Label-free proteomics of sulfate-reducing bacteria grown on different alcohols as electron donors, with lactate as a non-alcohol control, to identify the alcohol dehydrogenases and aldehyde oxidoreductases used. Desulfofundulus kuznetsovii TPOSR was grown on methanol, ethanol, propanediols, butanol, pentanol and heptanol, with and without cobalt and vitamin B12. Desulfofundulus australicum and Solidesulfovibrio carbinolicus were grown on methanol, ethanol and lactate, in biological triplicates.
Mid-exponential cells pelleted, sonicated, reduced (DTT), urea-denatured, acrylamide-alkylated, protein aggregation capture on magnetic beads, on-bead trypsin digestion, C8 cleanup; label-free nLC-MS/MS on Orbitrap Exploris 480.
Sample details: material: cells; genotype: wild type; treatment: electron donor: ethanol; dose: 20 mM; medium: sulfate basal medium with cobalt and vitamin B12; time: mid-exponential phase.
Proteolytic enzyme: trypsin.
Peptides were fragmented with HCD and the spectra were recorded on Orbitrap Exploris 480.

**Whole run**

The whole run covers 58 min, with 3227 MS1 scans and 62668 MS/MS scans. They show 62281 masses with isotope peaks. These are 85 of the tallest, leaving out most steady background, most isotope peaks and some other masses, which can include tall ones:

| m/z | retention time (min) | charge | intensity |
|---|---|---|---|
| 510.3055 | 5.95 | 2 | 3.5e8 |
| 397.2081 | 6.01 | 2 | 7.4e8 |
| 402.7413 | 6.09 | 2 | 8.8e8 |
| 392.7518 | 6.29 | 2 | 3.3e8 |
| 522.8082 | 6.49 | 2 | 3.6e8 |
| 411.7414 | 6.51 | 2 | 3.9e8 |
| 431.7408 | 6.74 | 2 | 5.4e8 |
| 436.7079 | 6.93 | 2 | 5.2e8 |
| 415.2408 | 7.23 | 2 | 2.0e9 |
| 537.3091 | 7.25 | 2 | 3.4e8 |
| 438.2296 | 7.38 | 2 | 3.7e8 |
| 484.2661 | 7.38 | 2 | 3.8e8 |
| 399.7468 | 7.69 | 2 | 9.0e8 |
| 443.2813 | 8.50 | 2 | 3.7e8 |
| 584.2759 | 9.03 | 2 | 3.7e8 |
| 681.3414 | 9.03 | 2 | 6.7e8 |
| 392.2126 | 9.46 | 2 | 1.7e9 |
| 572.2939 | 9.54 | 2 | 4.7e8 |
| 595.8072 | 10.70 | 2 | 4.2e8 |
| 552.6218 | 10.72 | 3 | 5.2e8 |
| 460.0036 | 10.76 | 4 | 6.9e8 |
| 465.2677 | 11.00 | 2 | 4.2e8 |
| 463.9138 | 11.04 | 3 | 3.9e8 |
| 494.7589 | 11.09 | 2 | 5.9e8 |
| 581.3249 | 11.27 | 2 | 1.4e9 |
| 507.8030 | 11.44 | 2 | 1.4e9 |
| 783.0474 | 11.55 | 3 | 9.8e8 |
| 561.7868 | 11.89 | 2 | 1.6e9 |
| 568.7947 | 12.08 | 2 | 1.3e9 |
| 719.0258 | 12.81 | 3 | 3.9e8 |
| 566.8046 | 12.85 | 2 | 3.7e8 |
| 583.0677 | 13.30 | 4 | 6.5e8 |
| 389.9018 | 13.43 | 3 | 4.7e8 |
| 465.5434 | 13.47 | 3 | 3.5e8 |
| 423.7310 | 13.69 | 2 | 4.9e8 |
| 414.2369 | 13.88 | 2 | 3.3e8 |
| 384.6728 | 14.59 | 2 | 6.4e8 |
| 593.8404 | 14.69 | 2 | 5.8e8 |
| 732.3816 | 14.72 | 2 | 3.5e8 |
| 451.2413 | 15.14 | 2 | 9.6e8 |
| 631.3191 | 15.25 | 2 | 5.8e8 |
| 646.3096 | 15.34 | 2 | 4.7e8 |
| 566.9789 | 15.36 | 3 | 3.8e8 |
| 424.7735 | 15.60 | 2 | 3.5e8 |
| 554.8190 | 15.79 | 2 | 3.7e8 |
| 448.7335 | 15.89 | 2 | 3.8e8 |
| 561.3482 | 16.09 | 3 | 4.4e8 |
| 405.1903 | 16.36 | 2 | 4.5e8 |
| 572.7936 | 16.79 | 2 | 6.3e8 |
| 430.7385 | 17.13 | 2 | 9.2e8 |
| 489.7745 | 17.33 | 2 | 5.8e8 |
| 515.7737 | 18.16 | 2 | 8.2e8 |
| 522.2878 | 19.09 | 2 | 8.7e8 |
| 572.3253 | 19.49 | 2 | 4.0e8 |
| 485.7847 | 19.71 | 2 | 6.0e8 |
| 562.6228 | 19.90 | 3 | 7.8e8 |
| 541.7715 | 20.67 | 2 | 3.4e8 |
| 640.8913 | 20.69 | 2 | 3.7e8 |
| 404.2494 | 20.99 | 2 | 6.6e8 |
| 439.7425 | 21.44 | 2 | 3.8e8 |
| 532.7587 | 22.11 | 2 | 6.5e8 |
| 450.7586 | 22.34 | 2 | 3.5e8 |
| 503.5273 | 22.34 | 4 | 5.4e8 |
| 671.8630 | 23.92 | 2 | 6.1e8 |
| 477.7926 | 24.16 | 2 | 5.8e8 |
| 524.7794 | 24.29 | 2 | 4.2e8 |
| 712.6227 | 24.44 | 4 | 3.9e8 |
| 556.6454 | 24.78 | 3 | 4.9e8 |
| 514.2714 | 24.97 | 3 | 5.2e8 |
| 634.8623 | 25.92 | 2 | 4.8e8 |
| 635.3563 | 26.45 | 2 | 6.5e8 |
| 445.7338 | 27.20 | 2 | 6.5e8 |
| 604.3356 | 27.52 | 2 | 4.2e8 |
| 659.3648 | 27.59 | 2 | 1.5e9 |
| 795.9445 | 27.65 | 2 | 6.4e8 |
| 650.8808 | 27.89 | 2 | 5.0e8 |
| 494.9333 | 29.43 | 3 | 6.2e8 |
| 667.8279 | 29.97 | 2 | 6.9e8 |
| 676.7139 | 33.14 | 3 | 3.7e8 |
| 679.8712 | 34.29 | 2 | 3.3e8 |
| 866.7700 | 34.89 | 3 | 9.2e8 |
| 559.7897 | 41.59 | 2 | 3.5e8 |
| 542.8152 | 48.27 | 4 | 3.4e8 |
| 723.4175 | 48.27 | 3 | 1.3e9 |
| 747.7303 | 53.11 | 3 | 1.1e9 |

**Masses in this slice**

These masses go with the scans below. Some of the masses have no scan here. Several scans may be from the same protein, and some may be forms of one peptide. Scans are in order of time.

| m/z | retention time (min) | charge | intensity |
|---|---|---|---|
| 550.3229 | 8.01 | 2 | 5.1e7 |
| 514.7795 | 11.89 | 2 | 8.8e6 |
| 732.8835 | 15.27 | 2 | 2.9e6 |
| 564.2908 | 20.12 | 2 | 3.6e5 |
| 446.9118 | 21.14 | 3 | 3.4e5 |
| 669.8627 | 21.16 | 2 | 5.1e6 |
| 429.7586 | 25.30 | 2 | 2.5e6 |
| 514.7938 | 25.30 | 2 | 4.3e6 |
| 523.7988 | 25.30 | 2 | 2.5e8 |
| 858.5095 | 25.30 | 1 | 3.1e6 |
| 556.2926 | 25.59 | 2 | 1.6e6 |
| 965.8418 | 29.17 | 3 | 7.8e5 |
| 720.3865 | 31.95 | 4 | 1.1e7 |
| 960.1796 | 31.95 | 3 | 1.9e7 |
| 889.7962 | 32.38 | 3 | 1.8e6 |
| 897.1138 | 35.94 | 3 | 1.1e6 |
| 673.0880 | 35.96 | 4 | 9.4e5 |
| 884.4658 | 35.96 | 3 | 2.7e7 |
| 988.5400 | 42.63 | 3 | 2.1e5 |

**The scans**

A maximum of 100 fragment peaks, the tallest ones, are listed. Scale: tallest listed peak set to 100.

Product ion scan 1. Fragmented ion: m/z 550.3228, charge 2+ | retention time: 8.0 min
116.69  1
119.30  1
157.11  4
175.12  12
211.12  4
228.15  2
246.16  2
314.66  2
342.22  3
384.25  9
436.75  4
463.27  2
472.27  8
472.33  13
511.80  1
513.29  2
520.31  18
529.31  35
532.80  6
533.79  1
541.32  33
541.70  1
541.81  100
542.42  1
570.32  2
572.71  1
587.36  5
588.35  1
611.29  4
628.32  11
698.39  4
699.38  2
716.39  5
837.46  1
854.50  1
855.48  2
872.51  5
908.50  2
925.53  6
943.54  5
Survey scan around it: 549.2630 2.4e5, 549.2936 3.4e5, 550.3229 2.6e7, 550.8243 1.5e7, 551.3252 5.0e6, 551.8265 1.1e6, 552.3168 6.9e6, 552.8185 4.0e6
Annotation:
175.12	y(1) +R
246.16	y(2) +A
472.33	y(4) +IL
587.36	y(5) +D
716.39	y(6) +E
872.51	y(7) +R
436.75	y(7)++
228.15	b(2) +AR
384.25	b(3) +R
513.29	b(4) +E
628.32	b(5) +D
314.66	b(5)++
854.50	b(7) +IL
925.53	b(8) +A
463.27	b(8)++
157.11	y(1)-H2O
570.32	y(5)-NH3
698.39	y(6)-H2O
699.38	y(6)-NH3
855.48	y(7)-NH3
211.12	b(2)-NH3
611.29	b(5)-NH3
837.46	b(7)-NH3
908.50	b(8)-NH3
541.32	prec-H2O++
541.81	prec-NH3++
Putative peptide: ARREDILAR
Certainty: firm
Alternatives: nothing close
Source protein: NADP oxidoreductase (C3Y92_00830, A0A4P6HJ93, Solidesulfovibrio carbinolicus)

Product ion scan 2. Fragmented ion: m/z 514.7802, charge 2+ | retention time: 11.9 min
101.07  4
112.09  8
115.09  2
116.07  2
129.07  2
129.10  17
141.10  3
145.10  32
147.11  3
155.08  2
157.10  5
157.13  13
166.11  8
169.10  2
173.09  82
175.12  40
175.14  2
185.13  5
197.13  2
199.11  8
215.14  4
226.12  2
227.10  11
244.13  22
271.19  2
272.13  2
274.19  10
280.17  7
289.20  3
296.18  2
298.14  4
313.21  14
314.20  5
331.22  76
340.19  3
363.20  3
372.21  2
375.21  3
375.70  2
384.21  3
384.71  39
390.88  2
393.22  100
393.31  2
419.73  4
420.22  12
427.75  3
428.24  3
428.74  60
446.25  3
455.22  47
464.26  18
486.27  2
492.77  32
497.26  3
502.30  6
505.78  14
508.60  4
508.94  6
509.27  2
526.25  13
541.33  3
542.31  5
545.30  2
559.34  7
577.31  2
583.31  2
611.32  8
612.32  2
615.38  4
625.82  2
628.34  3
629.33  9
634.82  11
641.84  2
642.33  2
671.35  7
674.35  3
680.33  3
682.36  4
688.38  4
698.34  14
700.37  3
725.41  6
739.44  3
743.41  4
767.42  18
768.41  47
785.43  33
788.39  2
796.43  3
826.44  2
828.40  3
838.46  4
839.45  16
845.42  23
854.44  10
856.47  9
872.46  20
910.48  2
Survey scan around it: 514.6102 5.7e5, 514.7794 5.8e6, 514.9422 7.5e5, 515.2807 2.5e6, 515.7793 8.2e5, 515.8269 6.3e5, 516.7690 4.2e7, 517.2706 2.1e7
Annotation: none made
Putative peptide: none found

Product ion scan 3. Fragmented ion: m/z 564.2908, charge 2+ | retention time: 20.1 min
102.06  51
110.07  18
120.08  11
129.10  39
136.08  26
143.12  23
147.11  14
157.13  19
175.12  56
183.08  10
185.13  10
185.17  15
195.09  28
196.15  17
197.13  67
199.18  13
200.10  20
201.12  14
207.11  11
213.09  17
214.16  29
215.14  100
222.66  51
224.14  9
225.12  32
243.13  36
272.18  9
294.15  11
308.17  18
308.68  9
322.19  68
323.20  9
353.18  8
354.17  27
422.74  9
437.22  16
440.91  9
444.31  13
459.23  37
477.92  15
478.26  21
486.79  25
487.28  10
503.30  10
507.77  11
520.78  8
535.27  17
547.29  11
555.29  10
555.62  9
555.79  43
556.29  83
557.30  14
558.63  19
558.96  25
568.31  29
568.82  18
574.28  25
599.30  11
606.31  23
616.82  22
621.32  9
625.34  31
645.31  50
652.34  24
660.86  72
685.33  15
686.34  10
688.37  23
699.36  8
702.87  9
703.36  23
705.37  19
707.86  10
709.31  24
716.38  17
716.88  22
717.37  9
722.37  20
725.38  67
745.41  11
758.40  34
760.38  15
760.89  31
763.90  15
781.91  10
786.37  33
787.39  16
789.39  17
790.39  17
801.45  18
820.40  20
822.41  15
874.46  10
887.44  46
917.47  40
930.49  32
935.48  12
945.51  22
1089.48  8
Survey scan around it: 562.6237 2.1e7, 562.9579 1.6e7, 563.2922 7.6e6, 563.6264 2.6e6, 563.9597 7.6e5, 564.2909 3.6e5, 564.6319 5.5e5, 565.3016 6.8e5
Annotation:
147.11	y(1) +K
294.15	y(2) +M(+15.99)
556.29	y(4) +YV
685.33	y(5) +E
786.37	y(6) +T
243.13	b(2) +EL
129.10	y(1)-H2O
225.12	b(2)-H2O
917.47	b(8)-CH4SO
102.06	a(1)
215.14	a(2)
555.29	prec-H2O++
136.08	immonium Y
Putative peptide: ELVTEYVM(+15.99)K
Certainty: firm
Alternatives: nothing close
Source protein: NADP oxidoreductase (C3Y92_00830, A0A4P6HJ93, Solidesulfovibrio carbinolicus)

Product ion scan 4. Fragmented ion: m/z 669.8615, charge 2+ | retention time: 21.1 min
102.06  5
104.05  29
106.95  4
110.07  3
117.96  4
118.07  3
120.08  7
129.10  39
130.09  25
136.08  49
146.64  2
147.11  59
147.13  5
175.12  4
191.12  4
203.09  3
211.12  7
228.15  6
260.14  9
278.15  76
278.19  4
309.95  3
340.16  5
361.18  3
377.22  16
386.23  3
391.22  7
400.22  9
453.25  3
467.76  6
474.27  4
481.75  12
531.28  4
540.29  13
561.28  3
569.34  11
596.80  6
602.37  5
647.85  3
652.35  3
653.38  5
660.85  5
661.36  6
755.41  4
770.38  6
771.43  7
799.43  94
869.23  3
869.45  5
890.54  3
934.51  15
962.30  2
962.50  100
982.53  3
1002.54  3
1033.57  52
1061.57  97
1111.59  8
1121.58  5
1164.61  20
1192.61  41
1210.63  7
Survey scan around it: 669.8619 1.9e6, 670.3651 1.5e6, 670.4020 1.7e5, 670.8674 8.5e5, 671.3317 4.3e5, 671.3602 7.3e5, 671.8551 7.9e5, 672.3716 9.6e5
Annotation:
147.11	y(1) +K
278.15	y(2) +M
377.22	y(3) +V
540.29	y(4) +Y
770.38	y(6) +TE
869.45	y(7) +V
982.53	y(8) +L
1111.59	y(9) +E
228.15	b(2) +AR
569.34	b(5) +ELV
799.43	b(7) +TE
400.22	b(7)++
962.50	b(8) +Y
481.75	b(8)++
1061.57	b(9) +V
531.28	b(9)++
1192.61	b(10) +M
596.80	b(10)++
129.10	y(1)-H2O
130.09	y(1)-NH3
260.14	y(2)-H2O
211.12	b(2)-NH3
340.16	b(3)-NH3
453.25	b(4)-NH3
391.22	b(7)-H2O++
934.51	a(8)
1033.57	a(9)
1164.61	a(10)
660.85	prec-H2O++
661.36	prec-NH3++
102.06	immonium E
104.05	immonium M
136.08	immonium Y
Putative peptide: ARELVTEYVMK
Certainty: firm
Alternatives: nothing close
Source protein: NADP oxidoreductase (C3Y92_00830, A0A4P6HJ93, Solidesulfovibrio carbinolicus)

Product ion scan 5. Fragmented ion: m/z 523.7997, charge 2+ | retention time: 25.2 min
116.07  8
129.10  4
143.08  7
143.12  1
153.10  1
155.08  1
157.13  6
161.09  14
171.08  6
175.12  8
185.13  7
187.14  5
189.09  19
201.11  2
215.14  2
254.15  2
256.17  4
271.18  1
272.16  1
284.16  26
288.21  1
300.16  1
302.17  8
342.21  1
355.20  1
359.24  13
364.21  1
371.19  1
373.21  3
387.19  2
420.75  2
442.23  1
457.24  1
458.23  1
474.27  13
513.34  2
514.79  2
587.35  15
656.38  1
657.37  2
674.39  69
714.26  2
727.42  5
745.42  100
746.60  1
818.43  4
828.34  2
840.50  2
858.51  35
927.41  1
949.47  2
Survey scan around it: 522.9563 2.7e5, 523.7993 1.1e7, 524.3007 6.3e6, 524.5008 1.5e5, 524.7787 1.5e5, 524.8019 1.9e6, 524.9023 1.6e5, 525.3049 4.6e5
Annotation:
175.12	y(1) +R
288.21	y(2) +L
359.24	y(3) +A
474.27	y(4) +D
587.35	y(5) +L
674.39	y(6) +S
745.42	y(7) +A
858.51	y(8) +I
189.09	b(2) +ST
302.17	b(3) +I
373.21	b(4) +A
271.18	y(2)-NH3
342.21	y(3)-NH3
457.24	y(4)-NH3
656.38	y(6)-H2O
657.37	y(6)-NH3
727.42	y(7)-H2O
364.21	y(7)-H2O++
840.50	y(8)-H2O
420.75	y(8)-H2O++
171.08	b(2)-H2O
284.16	b(3)-H2O
355.20	b(4)-H2O
442.23	b(5)-H2O
161.09	a(2)
514.79	prec-H2O++
157.13	int(IA-CO)
185.13	int(IA)
187.14	int(TI-CO)
215.14	int(TI)
254.15	int(IAS-H2O)
272.16	int(IAS)
300.16	int(LDA)
387.19	int(ASLD)
Putative peptide: STIASLDALR
Certainty: firm
Alternatives: nothing close
Source protein: NADP oxidoreductase (C3Y92_00830, A0A4P6HJ93, Solidesulfovibrio carbinolicus)

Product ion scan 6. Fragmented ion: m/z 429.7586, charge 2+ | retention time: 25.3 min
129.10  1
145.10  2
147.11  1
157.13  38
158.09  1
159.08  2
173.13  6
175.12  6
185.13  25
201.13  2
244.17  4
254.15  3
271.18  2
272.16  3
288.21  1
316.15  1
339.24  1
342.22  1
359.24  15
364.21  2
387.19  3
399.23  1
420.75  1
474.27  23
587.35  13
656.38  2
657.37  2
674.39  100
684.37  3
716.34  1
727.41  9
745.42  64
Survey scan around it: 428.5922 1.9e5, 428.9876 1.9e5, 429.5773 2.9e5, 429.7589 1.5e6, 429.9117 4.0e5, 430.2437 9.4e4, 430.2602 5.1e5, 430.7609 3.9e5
Against scan 5, this peptide measures about 188.08 Da lighter. The two peak together, so the shorter may have broken off the longer in the ion source. The peaks in common include that scan's y(1), y(2), y(3), y(4), y(5), y(6) and y(7). Shifted by that mass: that scan's b(4) to 185.13 (b(2) here).
Annotation:
175.12	y(1) +R
288.21	y(2) +L
359.24	y(3) +A
474.27	y(4) +D
587.35	y(5) +L
674.39	y(6) +S
745.42	y(7) +A
185.13	b(2) +IA
272.16	b(3) +S
158.09	y(1)-NH3
271.18	y(2)-NH3
342.22	y(3)-NH3
656.38	y(6)-H2O
657.37	y(6)-NH3
727.41	y(7)-H2O
364.21	y(7)-H2O++
254.15	b(3)-H2O
157.13	a(2)
244.17	a(3)
420.75	prec-H2O++
159.08	int(AS)
173.13	int(SL-CO)
201.13	int(SL)
316.15	int(SLD)
387.19	int(ASLD)
Putative peptide: IASLDALR
Certainty: firm
Alternatives: nothing close
Source protein: NADP oxidoreductase (C3Y92_00830, A0A4P6HJ93, Solidesulfovibrio carbinolicus)

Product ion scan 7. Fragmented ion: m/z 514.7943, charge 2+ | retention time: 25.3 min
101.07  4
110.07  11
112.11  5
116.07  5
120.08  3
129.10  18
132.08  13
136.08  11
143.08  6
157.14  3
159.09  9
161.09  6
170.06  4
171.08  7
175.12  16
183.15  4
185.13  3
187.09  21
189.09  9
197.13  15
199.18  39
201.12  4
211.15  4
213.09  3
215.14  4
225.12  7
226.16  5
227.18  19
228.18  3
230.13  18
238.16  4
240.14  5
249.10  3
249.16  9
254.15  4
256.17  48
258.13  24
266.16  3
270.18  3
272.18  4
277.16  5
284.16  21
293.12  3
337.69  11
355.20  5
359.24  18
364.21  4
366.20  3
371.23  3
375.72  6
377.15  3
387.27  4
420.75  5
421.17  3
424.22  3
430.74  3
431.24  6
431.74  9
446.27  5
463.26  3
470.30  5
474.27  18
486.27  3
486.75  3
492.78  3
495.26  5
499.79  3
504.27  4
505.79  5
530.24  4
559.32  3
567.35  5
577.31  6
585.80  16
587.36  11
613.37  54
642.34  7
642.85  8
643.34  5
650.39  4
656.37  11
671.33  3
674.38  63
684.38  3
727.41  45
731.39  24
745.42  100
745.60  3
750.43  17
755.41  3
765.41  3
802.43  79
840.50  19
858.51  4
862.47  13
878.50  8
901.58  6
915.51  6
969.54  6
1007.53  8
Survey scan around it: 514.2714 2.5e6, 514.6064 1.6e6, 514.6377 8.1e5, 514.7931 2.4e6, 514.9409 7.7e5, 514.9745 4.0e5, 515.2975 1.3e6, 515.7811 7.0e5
Annotation:
175.12	y(1) +R
359.24	y(3) +AL
474.27	y(4) +D
587.36	y(5) +L
674.38	y(6) +S
745.42	y(7) +A
858.51	y(8) +I
171.08	b(2) +ST(-18.01)
284.16	b(3) +I
355.20	b(4) +A
656.37	y(6)-H2O
727.41	y(7)-H2O
364.21	y(7)-H2O++
840.50	y(8)-H2O
420.75	y(8)-H2O++
266.16	b(3)-H2O
424.22	b(5)-H2O
143.08	a(2)
256.17	a(3)
505.79	prec-H2O++
Putative peptide: ST(-18.01)IASLDALR
Certainty: speculative
Alternatives: S(-18.01)TIASLDALR (speculative)
The peaks do not settle the modification site.
Source protein: NADP oxidoreductase (C3Y92_00830, A0A4P6HJ93, Solidesulfovibrio carbinolicus), if the peptide is right

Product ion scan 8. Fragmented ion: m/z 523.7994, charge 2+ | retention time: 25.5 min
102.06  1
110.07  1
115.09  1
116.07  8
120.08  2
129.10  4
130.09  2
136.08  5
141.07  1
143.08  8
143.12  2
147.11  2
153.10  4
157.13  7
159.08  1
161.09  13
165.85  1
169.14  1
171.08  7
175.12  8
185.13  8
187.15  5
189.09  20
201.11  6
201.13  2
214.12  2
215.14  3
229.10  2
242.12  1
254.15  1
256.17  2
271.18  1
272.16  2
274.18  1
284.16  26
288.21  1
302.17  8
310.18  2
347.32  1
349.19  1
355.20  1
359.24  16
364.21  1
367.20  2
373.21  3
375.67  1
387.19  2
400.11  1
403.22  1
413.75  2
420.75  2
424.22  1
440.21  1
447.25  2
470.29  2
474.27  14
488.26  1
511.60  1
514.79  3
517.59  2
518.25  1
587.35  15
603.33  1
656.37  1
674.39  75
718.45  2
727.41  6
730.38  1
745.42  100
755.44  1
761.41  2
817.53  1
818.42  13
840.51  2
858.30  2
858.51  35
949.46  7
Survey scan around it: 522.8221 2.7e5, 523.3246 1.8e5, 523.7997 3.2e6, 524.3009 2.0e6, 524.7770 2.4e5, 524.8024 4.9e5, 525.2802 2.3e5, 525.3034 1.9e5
Same precursor as scan 5 and at about the same time. Recurring here: that scan's y(1), y(2), y(3), y(4), y(5), y(6), y(7) and y(8).
Annotation:
175.12	y(1) +R
288.21	y(2) +L
359.24	y(3) +A
474.27	y(4) +D
587.35	y(5) +L
674.39	y(6) +S
745.42	y(7) +A
858.51	y(8) +I
189.09	b(2) +ST
302.17	b(3) +I
373.21	b(4) +A
271.18	y(2)-NH3
727.41	y(7)-H2O
364.21	y(7)-H2O++
420.75	y(8)-H2O++
171.08	b(2)-H2O
284.16	b(3)-H2O
355.20	b(4)-H2O
161.09	a(2)
274.18	a(3)
514.79	prec-H2O++
141.07	int(AS-H2O)
157.13	int(IA-CO)
159.08	int(AS)
185.13	int(IA)
187.15	int(TI-CO)
215.14	int(TI)
254.15	int(IAS-H2O)
272.16	int(IAS)
387.19	int(ASLD)
Putative peptide: STIASLDALR
Certainty: firm
Alternatives: nothing close
Source protein: NADP oxidoreductase (C3Y92_00830, A0A4P6HJ93, Solidesulfovibrio carbinolicus)

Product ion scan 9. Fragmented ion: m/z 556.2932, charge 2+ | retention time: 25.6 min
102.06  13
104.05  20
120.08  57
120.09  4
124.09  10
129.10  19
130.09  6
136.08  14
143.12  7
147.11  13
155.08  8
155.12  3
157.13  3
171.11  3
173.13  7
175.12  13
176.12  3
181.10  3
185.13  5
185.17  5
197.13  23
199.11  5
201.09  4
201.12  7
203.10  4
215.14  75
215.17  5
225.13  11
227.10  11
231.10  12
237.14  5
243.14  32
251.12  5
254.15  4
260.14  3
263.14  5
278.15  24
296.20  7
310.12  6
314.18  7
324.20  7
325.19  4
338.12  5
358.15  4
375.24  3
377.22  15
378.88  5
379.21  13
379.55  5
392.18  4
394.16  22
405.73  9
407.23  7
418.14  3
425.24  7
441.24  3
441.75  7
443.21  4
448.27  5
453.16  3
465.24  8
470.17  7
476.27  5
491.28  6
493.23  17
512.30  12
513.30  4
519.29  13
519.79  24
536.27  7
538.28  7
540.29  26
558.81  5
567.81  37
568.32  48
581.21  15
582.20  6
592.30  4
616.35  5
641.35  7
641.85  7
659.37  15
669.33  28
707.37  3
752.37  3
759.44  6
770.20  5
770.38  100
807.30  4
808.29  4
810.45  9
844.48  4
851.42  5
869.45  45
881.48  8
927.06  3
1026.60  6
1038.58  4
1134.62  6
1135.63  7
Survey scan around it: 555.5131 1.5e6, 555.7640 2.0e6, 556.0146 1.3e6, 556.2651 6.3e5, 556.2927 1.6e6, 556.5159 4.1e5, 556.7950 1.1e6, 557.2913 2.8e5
Relative to scan 3, the neutral mass is about 16.00 Da lighter. Recurring here: that scan's b(2) and y(1). Moved by the same mass: scan 3's y(2) to 278.15, y(4) to 540.29, y(5) to 669.33, y(6) to 770.38.
Annotation:
147.11	y(1) +K
278.15	y(2) +M
377.22	y(3) +V
540.29	y(4) +Y
669.33	y(5) +E
770.38	y(6) +T
869.45	y(7) +V
243.14	b(2) +EL
129.10	y(1)-H2O
130.09	y(1)-NH3
260.14	y(2)-H2O
752.37	y(6)-H2O
225.13	b(2)-H2O
324.20	b(3)-H2O
425.24	b(4)-H2O
102.06	a(1)
215.14	a(2)
392.18	int(EYV)
394.16	int(TEY)
493.23	int(VTEY)
104.05	immonium M
136.08	immonium Y
Putative peptide: ELVTEYVMK
Certainty: firm
Alternatives: nothing close
Source protein: NADP oxidoreductase (C3Y92_00830, A0A4P6HJ93, Solidesulfovibrio carbinolicus)

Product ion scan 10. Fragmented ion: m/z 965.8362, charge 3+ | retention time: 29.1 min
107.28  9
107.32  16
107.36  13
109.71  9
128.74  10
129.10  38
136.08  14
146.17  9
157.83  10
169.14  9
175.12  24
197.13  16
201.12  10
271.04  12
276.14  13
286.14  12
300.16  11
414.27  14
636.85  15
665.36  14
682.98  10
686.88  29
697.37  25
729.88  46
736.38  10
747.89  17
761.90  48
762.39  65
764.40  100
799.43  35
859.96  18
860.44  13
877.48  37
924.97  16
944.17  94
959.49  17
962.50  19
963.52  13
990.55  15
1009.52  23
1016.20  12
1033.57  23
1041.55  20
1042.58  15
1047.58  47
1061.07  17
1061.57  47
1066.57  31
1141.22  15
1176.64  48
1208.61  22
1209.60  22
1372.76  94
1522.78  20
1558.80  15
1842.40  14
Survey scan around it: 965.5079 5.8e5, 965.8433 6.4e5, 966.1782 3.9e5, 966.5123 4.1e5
Annotation:
175.12	y(1) +R
764.40	y(6)
877.48	y(7) +I
990.55	y(8) +I
1047.58	y(9) +G
1176.64	y(10) +E
1372.76	y(12) +PV
686.88	y(12)++
1558.80	y(14) +GE
799.43	b(7)
962.50	b(8) +Y
1061.57	b(9) +V
1208.61	b(10) +M(+15.99)
697.37	b(12)++ +KG
1522.78	b(13) +E
761.90	b(13)++
859.96	b(15)++ +PV
1009.52	b(18)++ +EGI
860.44	y(7)-NH3
944.17	prec-CH4SO+++
959.49	prec-H2O+++
169.14	int(PV-CO)
197.13	int(PV)
201.12	int(VT)
276.14	int(M(+15.99)K)
286.14	int(VEG)
300.16	int(EGI)
136.08	immonium Y
1209.60	b(10) iso1
Putative peptide: ARELVTEYVM(+15.99)KGEPVEGIIPVTYER with an M+1 precursor
Certainty: good
Alternatives: nothing close
Source protein: NADP oxidoreductase (C3Y92_00830, A0A4P6HJ93, Solidesulfovibrio carbinolicus)

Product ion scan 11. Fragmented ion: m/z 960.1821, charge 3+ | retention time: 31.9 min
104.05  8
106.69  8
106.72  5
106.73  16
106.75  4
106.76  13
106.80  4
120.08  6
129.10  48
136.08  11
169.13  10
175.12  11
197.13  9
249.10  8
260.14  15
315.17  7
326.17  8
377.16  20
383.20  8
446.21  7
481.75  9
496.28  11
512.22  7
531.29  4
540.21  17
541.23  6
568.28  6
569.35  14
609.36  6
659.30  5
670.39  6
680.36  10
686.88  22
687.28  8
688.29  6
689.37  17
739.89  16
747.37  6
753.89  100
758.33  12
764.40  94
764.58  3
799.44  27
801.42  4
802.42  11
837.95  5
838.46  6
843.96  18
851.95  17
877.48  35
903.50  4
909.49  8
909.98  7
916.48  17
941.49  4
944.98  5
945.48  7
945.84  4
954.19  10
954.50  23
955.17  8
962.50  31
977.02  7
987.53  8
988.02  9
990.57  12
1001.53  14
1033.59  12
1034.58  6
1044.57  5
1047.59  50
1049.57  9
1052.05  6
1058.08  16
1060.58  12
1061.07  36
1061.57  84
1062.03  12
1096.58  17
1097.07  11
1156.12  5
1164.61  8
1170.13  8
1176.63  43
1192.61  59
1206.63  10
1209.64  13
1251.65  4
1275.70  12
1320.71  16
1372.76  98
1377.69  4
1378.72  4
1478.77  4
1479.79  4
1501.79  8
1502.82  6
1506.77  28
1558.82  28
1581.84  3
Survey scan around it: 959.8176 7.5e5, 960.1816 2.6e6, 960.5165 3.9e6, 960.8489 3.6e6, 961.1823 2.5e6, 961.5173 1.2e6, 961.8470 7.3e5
Relative to scan 4, this peptide measures about 1539.82 Da heavier. Shared peaks include that scan's b(7), b(8), b(8)++, b(9), b(9)++ and b(10).
Annotation:
175.12	y(1) +R
568.28	y(4) +TYE
764.40	y(6) +PV
877.48	y(7) +I
990.57	y(8) +I
1047.59	y(9) +G
1176.63	y(10) +E
1275.70	y(11) +V
1372.76	y(12) +P
686.88	y(12)++
1501.79	y(13) +E
1558.82	y(14) +G
843.96	y(15)++ +K
670.39	b(6)
799.44	b(7) +E
962.50	b(8) +Y
481.75	b(8)++
1061.57	b(9) +V
531.29	b(9)++
1192.61	b(10) +M
1320.71	b(11) +K
689.37	b(12)++ +G
1506.77	b(13) +E
753.89	b(13)++
802.42	b(14)++ +P
851.95	b(15)++ +V
916.48	b(16)++ +E
944.98	b(17)++ +G
1001.53	b(18)++ +I
1058.08	b(19)++ +I
747.37	y(6)-NH3
945.48	b(8)-NH3
680.36	b(12)-H2O++
1164.61	a(10)
1478.77	a(13)
954.50	prec-NH3+++
169.13	int(PV-CO)
197.13	int(PV)
260.14	int(MK)
315.17	int(KGE)
326.17	int(EPV)
383.20	int(GEPV)
446.21	int(MKGE)
496.28	int(PVEGI)
609.36	int(PVEGII)
104.05	immonium M
136.08	immonium Y
Putative peptide: ARELVTEYVMKGEPVEGIIPVTYER
Certainty: firm
Alternatives: nothing close
Source protein: NADP oxidoreductase (C3Y92_00830, A0A4P6HJ93, Solidesulfovibrio carbinolicus)

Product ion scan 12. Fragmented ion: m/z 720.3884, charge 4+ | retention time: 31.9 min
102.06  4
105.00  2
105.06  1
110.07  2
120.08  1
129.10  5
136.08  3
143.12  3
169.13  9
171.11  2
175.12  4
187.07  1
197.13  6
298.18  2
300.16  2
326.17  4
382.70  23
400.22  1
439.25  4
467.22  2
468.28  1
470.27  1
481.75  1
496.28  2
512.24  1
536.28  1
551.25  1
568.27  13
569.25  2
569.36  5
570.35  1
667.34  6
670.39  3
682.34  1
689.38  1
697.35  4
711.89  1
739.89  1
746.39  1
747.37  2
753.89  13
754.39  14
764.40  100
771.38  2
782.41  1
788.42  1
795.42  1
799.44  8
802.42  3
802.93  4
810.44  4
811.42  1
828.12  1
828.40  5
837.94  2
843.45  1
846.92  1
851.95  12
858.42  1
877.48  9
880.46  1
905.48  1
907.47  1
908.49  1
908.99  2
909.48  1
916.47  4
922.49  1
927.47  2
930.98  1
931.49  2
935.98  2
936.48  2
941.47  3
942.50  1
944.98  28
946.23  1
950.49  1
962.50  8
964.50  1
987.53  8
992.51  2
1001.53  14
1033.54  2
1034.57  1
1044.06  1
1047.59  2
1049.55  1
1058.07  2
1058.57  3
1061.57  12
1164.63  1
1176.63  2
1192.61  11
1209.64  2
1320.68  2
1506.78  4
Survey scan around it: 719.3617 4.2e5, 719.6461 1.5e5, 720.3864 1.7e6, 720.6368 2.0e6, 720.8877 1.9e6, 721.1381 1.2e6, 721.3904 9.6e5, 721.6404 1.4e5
The same neutral mass as scan 11, in a different charge state and at about the same time. The peaks in common include scan 11's b(18)++, b(19)++, y(1), y(4), y(6), y(7), y(9) and y(10).
Annotation:
175.12	y(1) +R
467.22	y(3) +YE
568.27	y(4) +T
667.34	y(5) +V
764.40	y(6) +P
382.70	y(6)++
877.48	y(7) +I
439.25	y(7)++
1047.59	y(9) +GI
1176.63	y(10) +E
909.48	y(16)++
470.27	b(4)
670.39	b(6) +VT
799.44	b(7) +E
400.22	b(7)++
962.50	b(8) +Y
481.75	b(8)++
1061.57	b(9) +V
1192.61	b(10) +M
689.38	b(12)++ +KG
1506.78	b(13) +E
753.89	b(13)++
802.42	b(14)++ +P
851.95	b(15)++ +V
916.47	b(16)++ +E
944.98	b(17)++ +G
1001.53	b(18)++ +I
1058.07	b(19)++ +I
551.25	y(4)-NH3
746.39	y(6)-H2O
747.37	y(6)-NH3
950.49	y(17)-NH3++
782.41	b(7)-NH3
907.47	b(16)-H2O++
935.98	b(17)-H2O++
936.48	b(17)-NH3++
992.51	b(18)-H2O++
1049.55	b(19)-NH3++
143.12	int(GI-CO)
169.13	int(PV-CO)
171.11	int(GI)
187.07	int(GE)
197.13	int(PV)
298.18	int(PVT)
300.16	int(EGI)
326.17	int(EPV)
496.28	int(PVEGI)
102.06	immonium E
136.08	immonium Y
754.39	b(13)++ iso1
1058.57	b(19)++ iso1
Putative peptide: ARELVTEYVMKGEPVEGIIPVTYER
Certainty: firm
Alternatives: nothing close
Source protein: NADP oxidoreductase (C3Y92_00830, A0A4P6HJ93, Solidesulfovibrio carbinolicus)

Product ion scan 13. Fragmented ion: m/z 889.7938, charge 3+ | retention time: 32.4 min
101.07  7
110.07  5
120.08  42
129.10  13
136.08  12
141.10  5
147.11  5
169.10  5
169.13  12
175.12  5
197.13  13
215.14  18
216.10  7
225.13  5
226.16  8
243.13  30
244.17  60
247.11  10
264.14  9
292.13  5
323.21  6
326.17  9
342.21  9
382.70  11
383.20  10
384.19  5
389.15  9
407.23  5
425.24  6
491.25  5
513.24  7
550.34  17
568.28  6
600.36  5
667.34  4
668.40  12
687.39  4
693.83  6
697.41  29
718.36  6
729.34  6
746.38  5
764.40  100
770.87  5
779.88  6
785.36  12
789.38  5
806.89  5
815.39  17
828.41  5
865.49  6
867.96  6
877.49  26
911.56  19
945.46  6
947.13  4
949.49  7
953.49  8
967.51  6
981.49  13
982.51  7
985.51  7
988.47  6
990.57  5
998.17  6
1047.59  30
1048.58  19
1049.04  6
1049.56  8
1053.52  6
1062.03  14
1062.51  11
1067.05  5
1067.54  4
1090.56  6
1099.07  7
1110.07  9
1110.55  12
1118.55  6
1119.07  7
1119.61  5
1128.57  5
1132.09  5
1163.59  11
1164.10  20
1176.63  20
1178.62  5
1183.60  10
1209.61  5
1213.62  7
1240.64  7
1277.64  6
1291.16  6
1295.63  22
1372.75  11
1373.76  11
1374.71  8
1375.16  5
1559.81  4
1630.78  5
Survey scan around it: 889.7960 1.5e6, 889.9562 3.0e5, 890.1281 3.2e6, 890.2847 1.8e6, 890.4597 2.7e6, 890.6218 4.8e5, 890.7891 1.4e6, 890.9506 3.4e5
Relative to scan 11, this peptide measures about 211.16 Da lighter. The peaks in common include that scan's y(1), y(4), y(6), y(7), y(8), y(9), y(10) and y(12). Moved by the same mass, divided by the ion's charge: scan 11's b(13) to 1295.63 (b(11) here), b(15)++ to 746.38 (b(13)++ here).
Annotation:
175.12	y(1) +R
568.28	y(4) +TYE
667.34	y(5) +V
764.40	y(6) +P
382.70	y(6)++
877.49	y(7) +I
990.57	y(8) +I
1047.59	y(9) +G
1176.63	y(10) +E
1372.75	y(12) +PV
1163.59	y(20)++
243.13	b(2) +EL
342.21	b(3) +V
1295.63	b(11)
746.38	b(13)++ +PV
225.13	b(2)-H2O
425.24	b(4)-H2O
215.14	a(2)
326.17	int(EPV)
383.20	int(GEPV)
136.08	immonium Y
1164.10	y(20)++ iso1
1373.76	y(12) iso1
Putative peptide: ELVTEYVM(+15.99)KGEPVEGIIPVTYER
Certainty: firm
Alternatives: nothing close
Source protein: NADP oxidoreductase (C3Y92_00830, A0A4P6HJ93, Solidesulfovibrio carbinolicus)

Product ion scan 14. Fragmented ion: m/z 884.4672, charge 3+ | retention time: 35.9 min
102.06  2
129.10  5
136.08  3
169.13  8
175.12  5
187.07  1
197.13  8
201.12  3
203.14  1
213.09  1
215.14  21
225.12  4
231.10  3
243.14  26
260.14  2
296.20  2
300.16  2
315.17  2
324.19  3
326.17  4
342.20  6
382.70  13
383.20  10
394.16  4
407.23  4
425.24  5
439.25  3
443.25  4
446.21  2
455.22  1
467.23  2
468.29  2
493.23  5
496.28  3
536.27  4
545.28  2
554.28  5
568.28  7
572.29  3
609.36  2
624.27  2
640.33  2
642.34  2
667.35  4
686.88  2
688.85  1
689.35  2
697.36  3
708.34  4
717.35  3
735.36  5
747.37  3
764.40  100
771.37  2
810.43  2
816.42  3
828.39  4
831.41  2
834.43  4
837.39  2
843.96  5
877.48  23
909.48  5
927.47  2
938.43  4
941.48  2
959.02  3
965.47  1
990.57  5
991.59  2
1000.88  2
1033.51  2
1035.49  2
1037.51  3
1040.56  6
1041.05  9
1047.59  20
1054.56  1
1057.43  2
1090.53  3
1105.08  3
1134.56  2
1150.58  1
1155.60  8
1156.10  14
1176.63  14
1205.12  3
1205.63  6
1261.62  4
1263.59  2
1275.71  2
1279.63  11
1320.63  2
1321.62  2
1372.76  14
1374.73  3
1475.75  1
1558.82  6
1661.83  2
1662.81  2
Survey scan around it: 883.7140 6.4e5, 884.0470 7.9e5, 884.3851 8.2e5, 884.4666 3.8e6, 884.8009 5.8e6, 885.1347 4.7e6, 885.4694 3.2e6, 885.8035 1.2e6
Against scan 13, this peptide measures about 15.98 Da lighter. Recurring here: scan 13's y(5), y(6), y(6)++, y(7), y(8), y(9), y(10) and y(12). Shifted by that mass, divided by the ion's charge: scan 13's b(11) to 1279.63, y(20)++ to 1155.60.
Annotation:
175.12	y(1) +R
467.23	y(3) +YE
568.28	y(4) +T
667.35	y(5) +V
764.40	y(6) +P
382.70	y(6)++
877.48	y(7) +I
439.25	y(7)++
990.57	y(8) +I
1047.59	y(9) +G
1176.63	y(10) +E
1275.71	y(11) +V
1372.76	y(12) +P
686.88	y(12)++
1558.82	y(14) +GE
843.96	y(15)++ +K
909.48	y(16)++ +M
959.02	y(17)++ +V
1040.56	y(18)++ +Y
1105.08	y(19)++ +E
1155.60	y(20)++ +T
1205.12	y(21)++ +V
243.14	b(2) +EL
342.20	b(3) +V
443.25	b(4) +T
572.29	b(5) +E
735.36	b(6) +Y
834.43	b(7) +V
965.47	b(8) +M
1150.58	b(10) +KG
1279.63	b(11) +E
640.33	b(11)++
688.85	b(12)++ +P
1475.75	b(13) +V
1661.83	b(15) +EG
831.41	b(15)++
747.37	y(6)-NH3
225.12	b(2)-H2O
324.19	b(3)-H2O
425.24	b(4)-H2O
554.28	b(5)-H2O
717.35	b(6)-H2O
816.42	b(7)-H2O
1261.62	b(11)-H2O
102.06	a(1)
215.14	a(2)
169.13	int(PV-CO)
187.07	int(GE)
197.13	int(PV)
201.12	int(VT)
213.09	int(TE-H2O)
231.10	int(TE)
260.14	int(MK)
300.16	int(EGI)
315.17	int(KGE)
326.17	int(EPV)
394.16	int(TEY)
446.21	int(MKGE)
455.22	int(EPVE)
493.23	int(VTEY)
496.28	int(PVEGI)
609.36	int(PVEGII)
136.08	immonium Y
689.35	b(12)++ iso1
1041.05	y(18)++ iso1
1156.10	y(20)++ iso1
1205.63	y(21)++ iso1
Putative peptide: ELVTEYVMKGEPVEGIIPVTYER
Certainty: firm
Alternatives: nothing close
Source protein: NADP oxidoreductase (C3Y92_00830, A0A4P6HJ93, Solidesulfovibrio carbinolicus)

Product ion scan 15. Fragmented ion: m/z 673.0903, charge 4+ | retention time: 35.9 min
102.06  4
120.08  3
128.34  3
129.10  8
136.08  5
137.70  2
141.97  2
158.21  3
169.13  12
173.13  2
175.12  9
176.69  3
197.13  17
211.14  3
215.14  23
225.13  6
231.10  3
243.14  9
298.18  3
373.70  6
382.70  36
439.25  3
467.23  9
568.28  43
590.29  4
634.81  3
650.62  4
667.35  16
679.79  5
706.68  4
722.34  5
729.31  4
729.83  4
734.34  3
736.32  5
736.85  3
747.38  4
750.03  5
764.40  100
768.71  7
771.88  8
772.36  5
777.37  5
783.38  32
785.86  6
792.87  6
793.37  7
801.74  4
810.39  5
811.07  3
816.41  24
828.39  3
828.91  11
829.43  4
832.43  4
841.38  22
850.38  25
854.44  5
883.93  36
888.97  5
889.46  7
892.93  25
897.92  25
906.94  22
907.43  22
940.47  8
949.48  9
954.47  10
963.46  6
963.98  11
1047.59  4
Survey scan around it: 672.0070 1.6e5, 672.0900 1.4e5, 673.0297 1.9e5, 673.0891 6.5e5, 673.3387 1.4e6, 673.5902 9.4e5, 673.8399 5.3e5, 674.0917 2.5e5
Annotation:
175.12	y(1) +R
467.23	y(3) +YE
568.28	y(4) +T
667.35	y(5) +V
764.40	y(6) +P
382.70	y(6)++
439.25	y(7)++ +I
1047.59	y(9) +GI
783.38	y(20)+++
816.41	y(21)+++ +V
243.14	b(2) +EL
850.38	b(15)++
906.94	b(16)++ +I
747.38	y(6)-NH3
373.70	y(6)-H2O++
225.13	b(2)-H2O
841.38	b(15)-H2O++
897.92	b(16)-H2O++
954.47	b(17)-H2O++
102.06	a(1)
215.14	a(2)
169.13	int(PV-CO)
197.13	int(PV)
211.14	int(IP)
590.29	int(PVTYE)
136.08	immonium Y
Putative peptide: ELVTEYVMKGEPVEGIIPVTYER plus a potassium ion in place of a proton (+37.956 Da), site not determined
Certainty: tentative
Alternatives: nothing close
Source protein: NADP oxidoreductase (C3Y92_00830, A0A4P6HJ93, Solidesulfovibrio carbinolicus), if the peptide is right

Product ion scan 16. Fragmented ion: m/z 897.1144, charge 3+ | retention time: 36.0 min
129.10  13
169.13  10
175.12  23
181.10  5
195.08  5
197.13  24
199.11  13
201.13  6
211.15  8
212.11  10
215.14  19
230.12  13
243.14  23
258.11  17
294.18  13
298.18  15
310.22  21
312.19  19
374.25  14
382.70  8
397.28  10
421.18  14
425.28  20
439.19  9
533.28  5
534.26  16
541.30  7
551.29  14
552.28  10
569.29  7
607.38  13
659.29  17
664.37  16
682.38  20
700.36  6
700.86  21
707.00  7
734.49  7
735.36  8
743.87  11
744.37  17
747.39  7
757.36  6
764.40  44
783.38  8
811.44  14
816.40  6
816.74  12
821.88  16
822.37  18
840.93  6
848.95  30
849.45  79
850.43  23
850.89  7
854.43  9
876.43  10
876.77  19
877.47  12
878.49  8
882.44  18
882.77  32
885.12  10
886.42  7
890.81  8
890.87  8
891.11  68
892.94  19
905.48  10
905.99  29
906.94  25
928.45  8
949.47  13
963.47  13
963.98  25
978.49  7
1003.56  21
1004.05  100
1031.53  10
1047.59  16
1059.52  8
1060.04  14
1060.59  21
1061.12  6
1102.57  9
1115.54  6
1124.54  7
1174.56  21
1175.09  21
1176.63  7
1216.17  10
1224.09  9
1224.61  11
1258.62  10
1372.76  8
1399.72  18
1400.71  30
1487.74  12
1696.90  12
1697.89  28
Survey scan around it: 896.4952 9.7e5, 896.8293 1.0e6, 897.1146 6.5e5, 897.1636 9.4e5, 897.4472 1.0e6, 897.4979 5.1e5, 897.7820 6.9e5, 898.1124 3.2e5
Compared with scan 14, the neutral mass is about 37.94 Da heavier. Recurring here: scan 14's b(6), y(1), y(6), y(6)++, y(7), y(9), y(10) and y(12). Shifted by that mass, divided by the ion's charge: scan 14's b(11)++ to 659.29, y(16)++ to 928.45, y(18)++ to 1059.52, y(20)++ to 1174.56, y(21)++ to 1224.09.
Annotation:
175.12	y(1) +R
764.40	y(6)
382.70	y(6)++
877.47	y(7) +I
1047.59	y(9) +GI
1176.63	y(10) +E
1372.76	y(12) +PV
928.45	y(16)++
1059.52	y(18)++ +YV
1174.56	y(20)++ +TE
783.38	y(20)+++
1224.09	y(21)++ +V
243.14	b(2) +EL
735.36	b(6)
659.29	b(11)++
757.36	b(13)++ +PV
821.88	b(14)++ +E
906.94	b(16)++ +GI
963.47	b(17)++ +I
854.43	y(15)-NH3++
1115.54	y(19)-NH3++
816.40	b(7)-H2O
215.14	a(2)
891.11	prec-H2O+++
298.18	int(PVT)
310.22	int(IPV)
822.37	b(14)++ iso1
963.98	b(17)++ iso1
Putative peptide: ELVTEYVMKGEPVEGIIPVTYER, carrying a calcium ion in place of two protons (+37.947 Da) at an undetermined site
Certainty: good
Alternatives: nothing close
Source protein: NADP oxidoreductase (C3Y92_00830, A0A4P6HJ93, Solidesulfovibrio carbinolicus)

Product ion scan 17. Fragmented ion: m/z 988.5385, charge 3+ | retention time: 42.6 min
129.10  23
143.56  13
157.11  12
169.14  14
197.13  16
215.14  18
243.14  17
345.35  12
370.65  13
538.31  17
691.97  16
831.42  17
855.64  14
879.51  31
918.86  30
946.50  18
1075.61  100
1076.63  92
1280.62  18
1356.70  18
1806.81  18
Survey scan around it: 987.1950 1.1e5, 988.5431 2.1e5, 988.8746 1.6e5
Annotation:
879.51	y(7)
1075.61	y(9) +PV
538.31	y(9)++
243.14	b(2) +EL
831.42	b(15)++
215.14	a(2)
Putative peptide: ELVTEYVMKGEPVEGIIPVTYERVVL with an M+1 precursor
Certainty: tentative
Alternatives: nothing close
Source protein: NADP oxidoreductase (C3Y92_00830, A0A4P6HJ93, Solidesulfovibrio carbinolicus), if the peptide is right

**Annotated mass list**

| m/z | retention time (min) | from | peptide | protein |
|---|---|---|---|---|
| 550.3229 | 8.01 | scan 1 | ARREDILAR | NADP oxidoreductase (A0A4P6HJ93) |
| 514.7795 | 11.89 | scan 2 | no label | - |
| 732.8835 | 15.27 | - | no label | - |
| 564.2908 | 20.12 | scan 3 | ELVTEYVM(+15.99)K | NADP oxidoreductase (A0A4P6HJ93) |
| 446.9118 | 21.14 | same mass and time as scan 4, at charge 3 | ARELVTEYVMK | NADP oxidoreductase (A0A4P6HJ93) |
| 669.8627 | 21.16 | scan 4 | ARELVTEYVMK | NADP oxidoreductase (A0A4P6HJ93) |
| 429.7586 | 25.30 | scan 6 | IASLDALR | NADP oxidoreductase (A0A4P6HJ93) |
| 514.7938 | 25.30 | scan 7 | ST(-18.01)IASLDALR (only a guess) | NADP oxidoreductase (A0A4P6HJ93), if the peptide is right |
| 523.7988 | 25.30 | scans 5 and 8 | STIASLDALR | NADP oxidoreductase (A0A4P6HJ93) |
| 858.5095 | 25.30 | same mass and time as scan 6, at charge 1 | IASLDALR | NADP oxidoreductase (A0A4P6HJ93) |
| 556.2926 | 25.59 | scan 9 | ELVTEYVMK | NADP oxidoreductase (A0A4P6HJ93) |
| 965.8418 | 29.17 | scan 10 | ARELVTEYVM(+15.99)KGEPVEGIIPVTYER with an M+1 precursor | NADP oxidoreductase (A0A4P6HJ93) |
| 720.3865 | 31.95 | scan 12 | ARELVTEYVMKGEPVEGIIPVTYER | NADP oxidoreductase (A0A4P6HJ93) |
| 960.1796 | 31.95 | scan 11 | ARELVTEYVMKGEPVEGIIPVTYER | NADP oxidoreductase (A0A4P6HJ93) |
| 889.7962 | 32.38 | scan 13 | ELVTEYVM(+15.99)KGEPVEGIIPVTYER | NADP oxidoreductase (A0A4P6HJ93) |
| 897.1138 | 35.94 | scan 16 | ELVTEYVMKGEPVEGIIPVTYER, carrying a calcium ion in place of two protons (+37.947 Da) at an undetermined site | NADP oxidoreductase (A0A4P6HJ93) |
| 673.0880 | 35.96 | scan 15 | ELVTEYVMKGEPVEGIIPVTYER plus a potassium ion in place of a proton (+37.956 Da), site not determined (only a guess) | NADP oxidoreductase (A0A4P6HJ93), if the peptide is right |
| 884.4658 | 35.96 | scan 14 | ELVTEYVMKGEPVEGIIPVTYER | NADP oxidoreductase (A0A4P6HJ93) |
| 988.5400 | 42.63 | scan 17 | ELVTEYVMKGEPVEGIIPVTYERVVL with an M+1 precursor (uncertain) | NADP oxidoreductase (A0A4P6HJ93), if the peptide is right |

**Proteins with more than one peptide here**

- Scans 1, 3, 4, 5, 6, 8, 9, 10, 11, 12, 13, 14 and 16: 7 peptides of NADP oxidoreductase (C3Y92_00830, A0A4P6HJ93, Solidesulfovibrio carbinolicus). These scans cover residues 2-20 and 99-123 of its 126 residues. Scans 7, 15 and 17 may belong here too.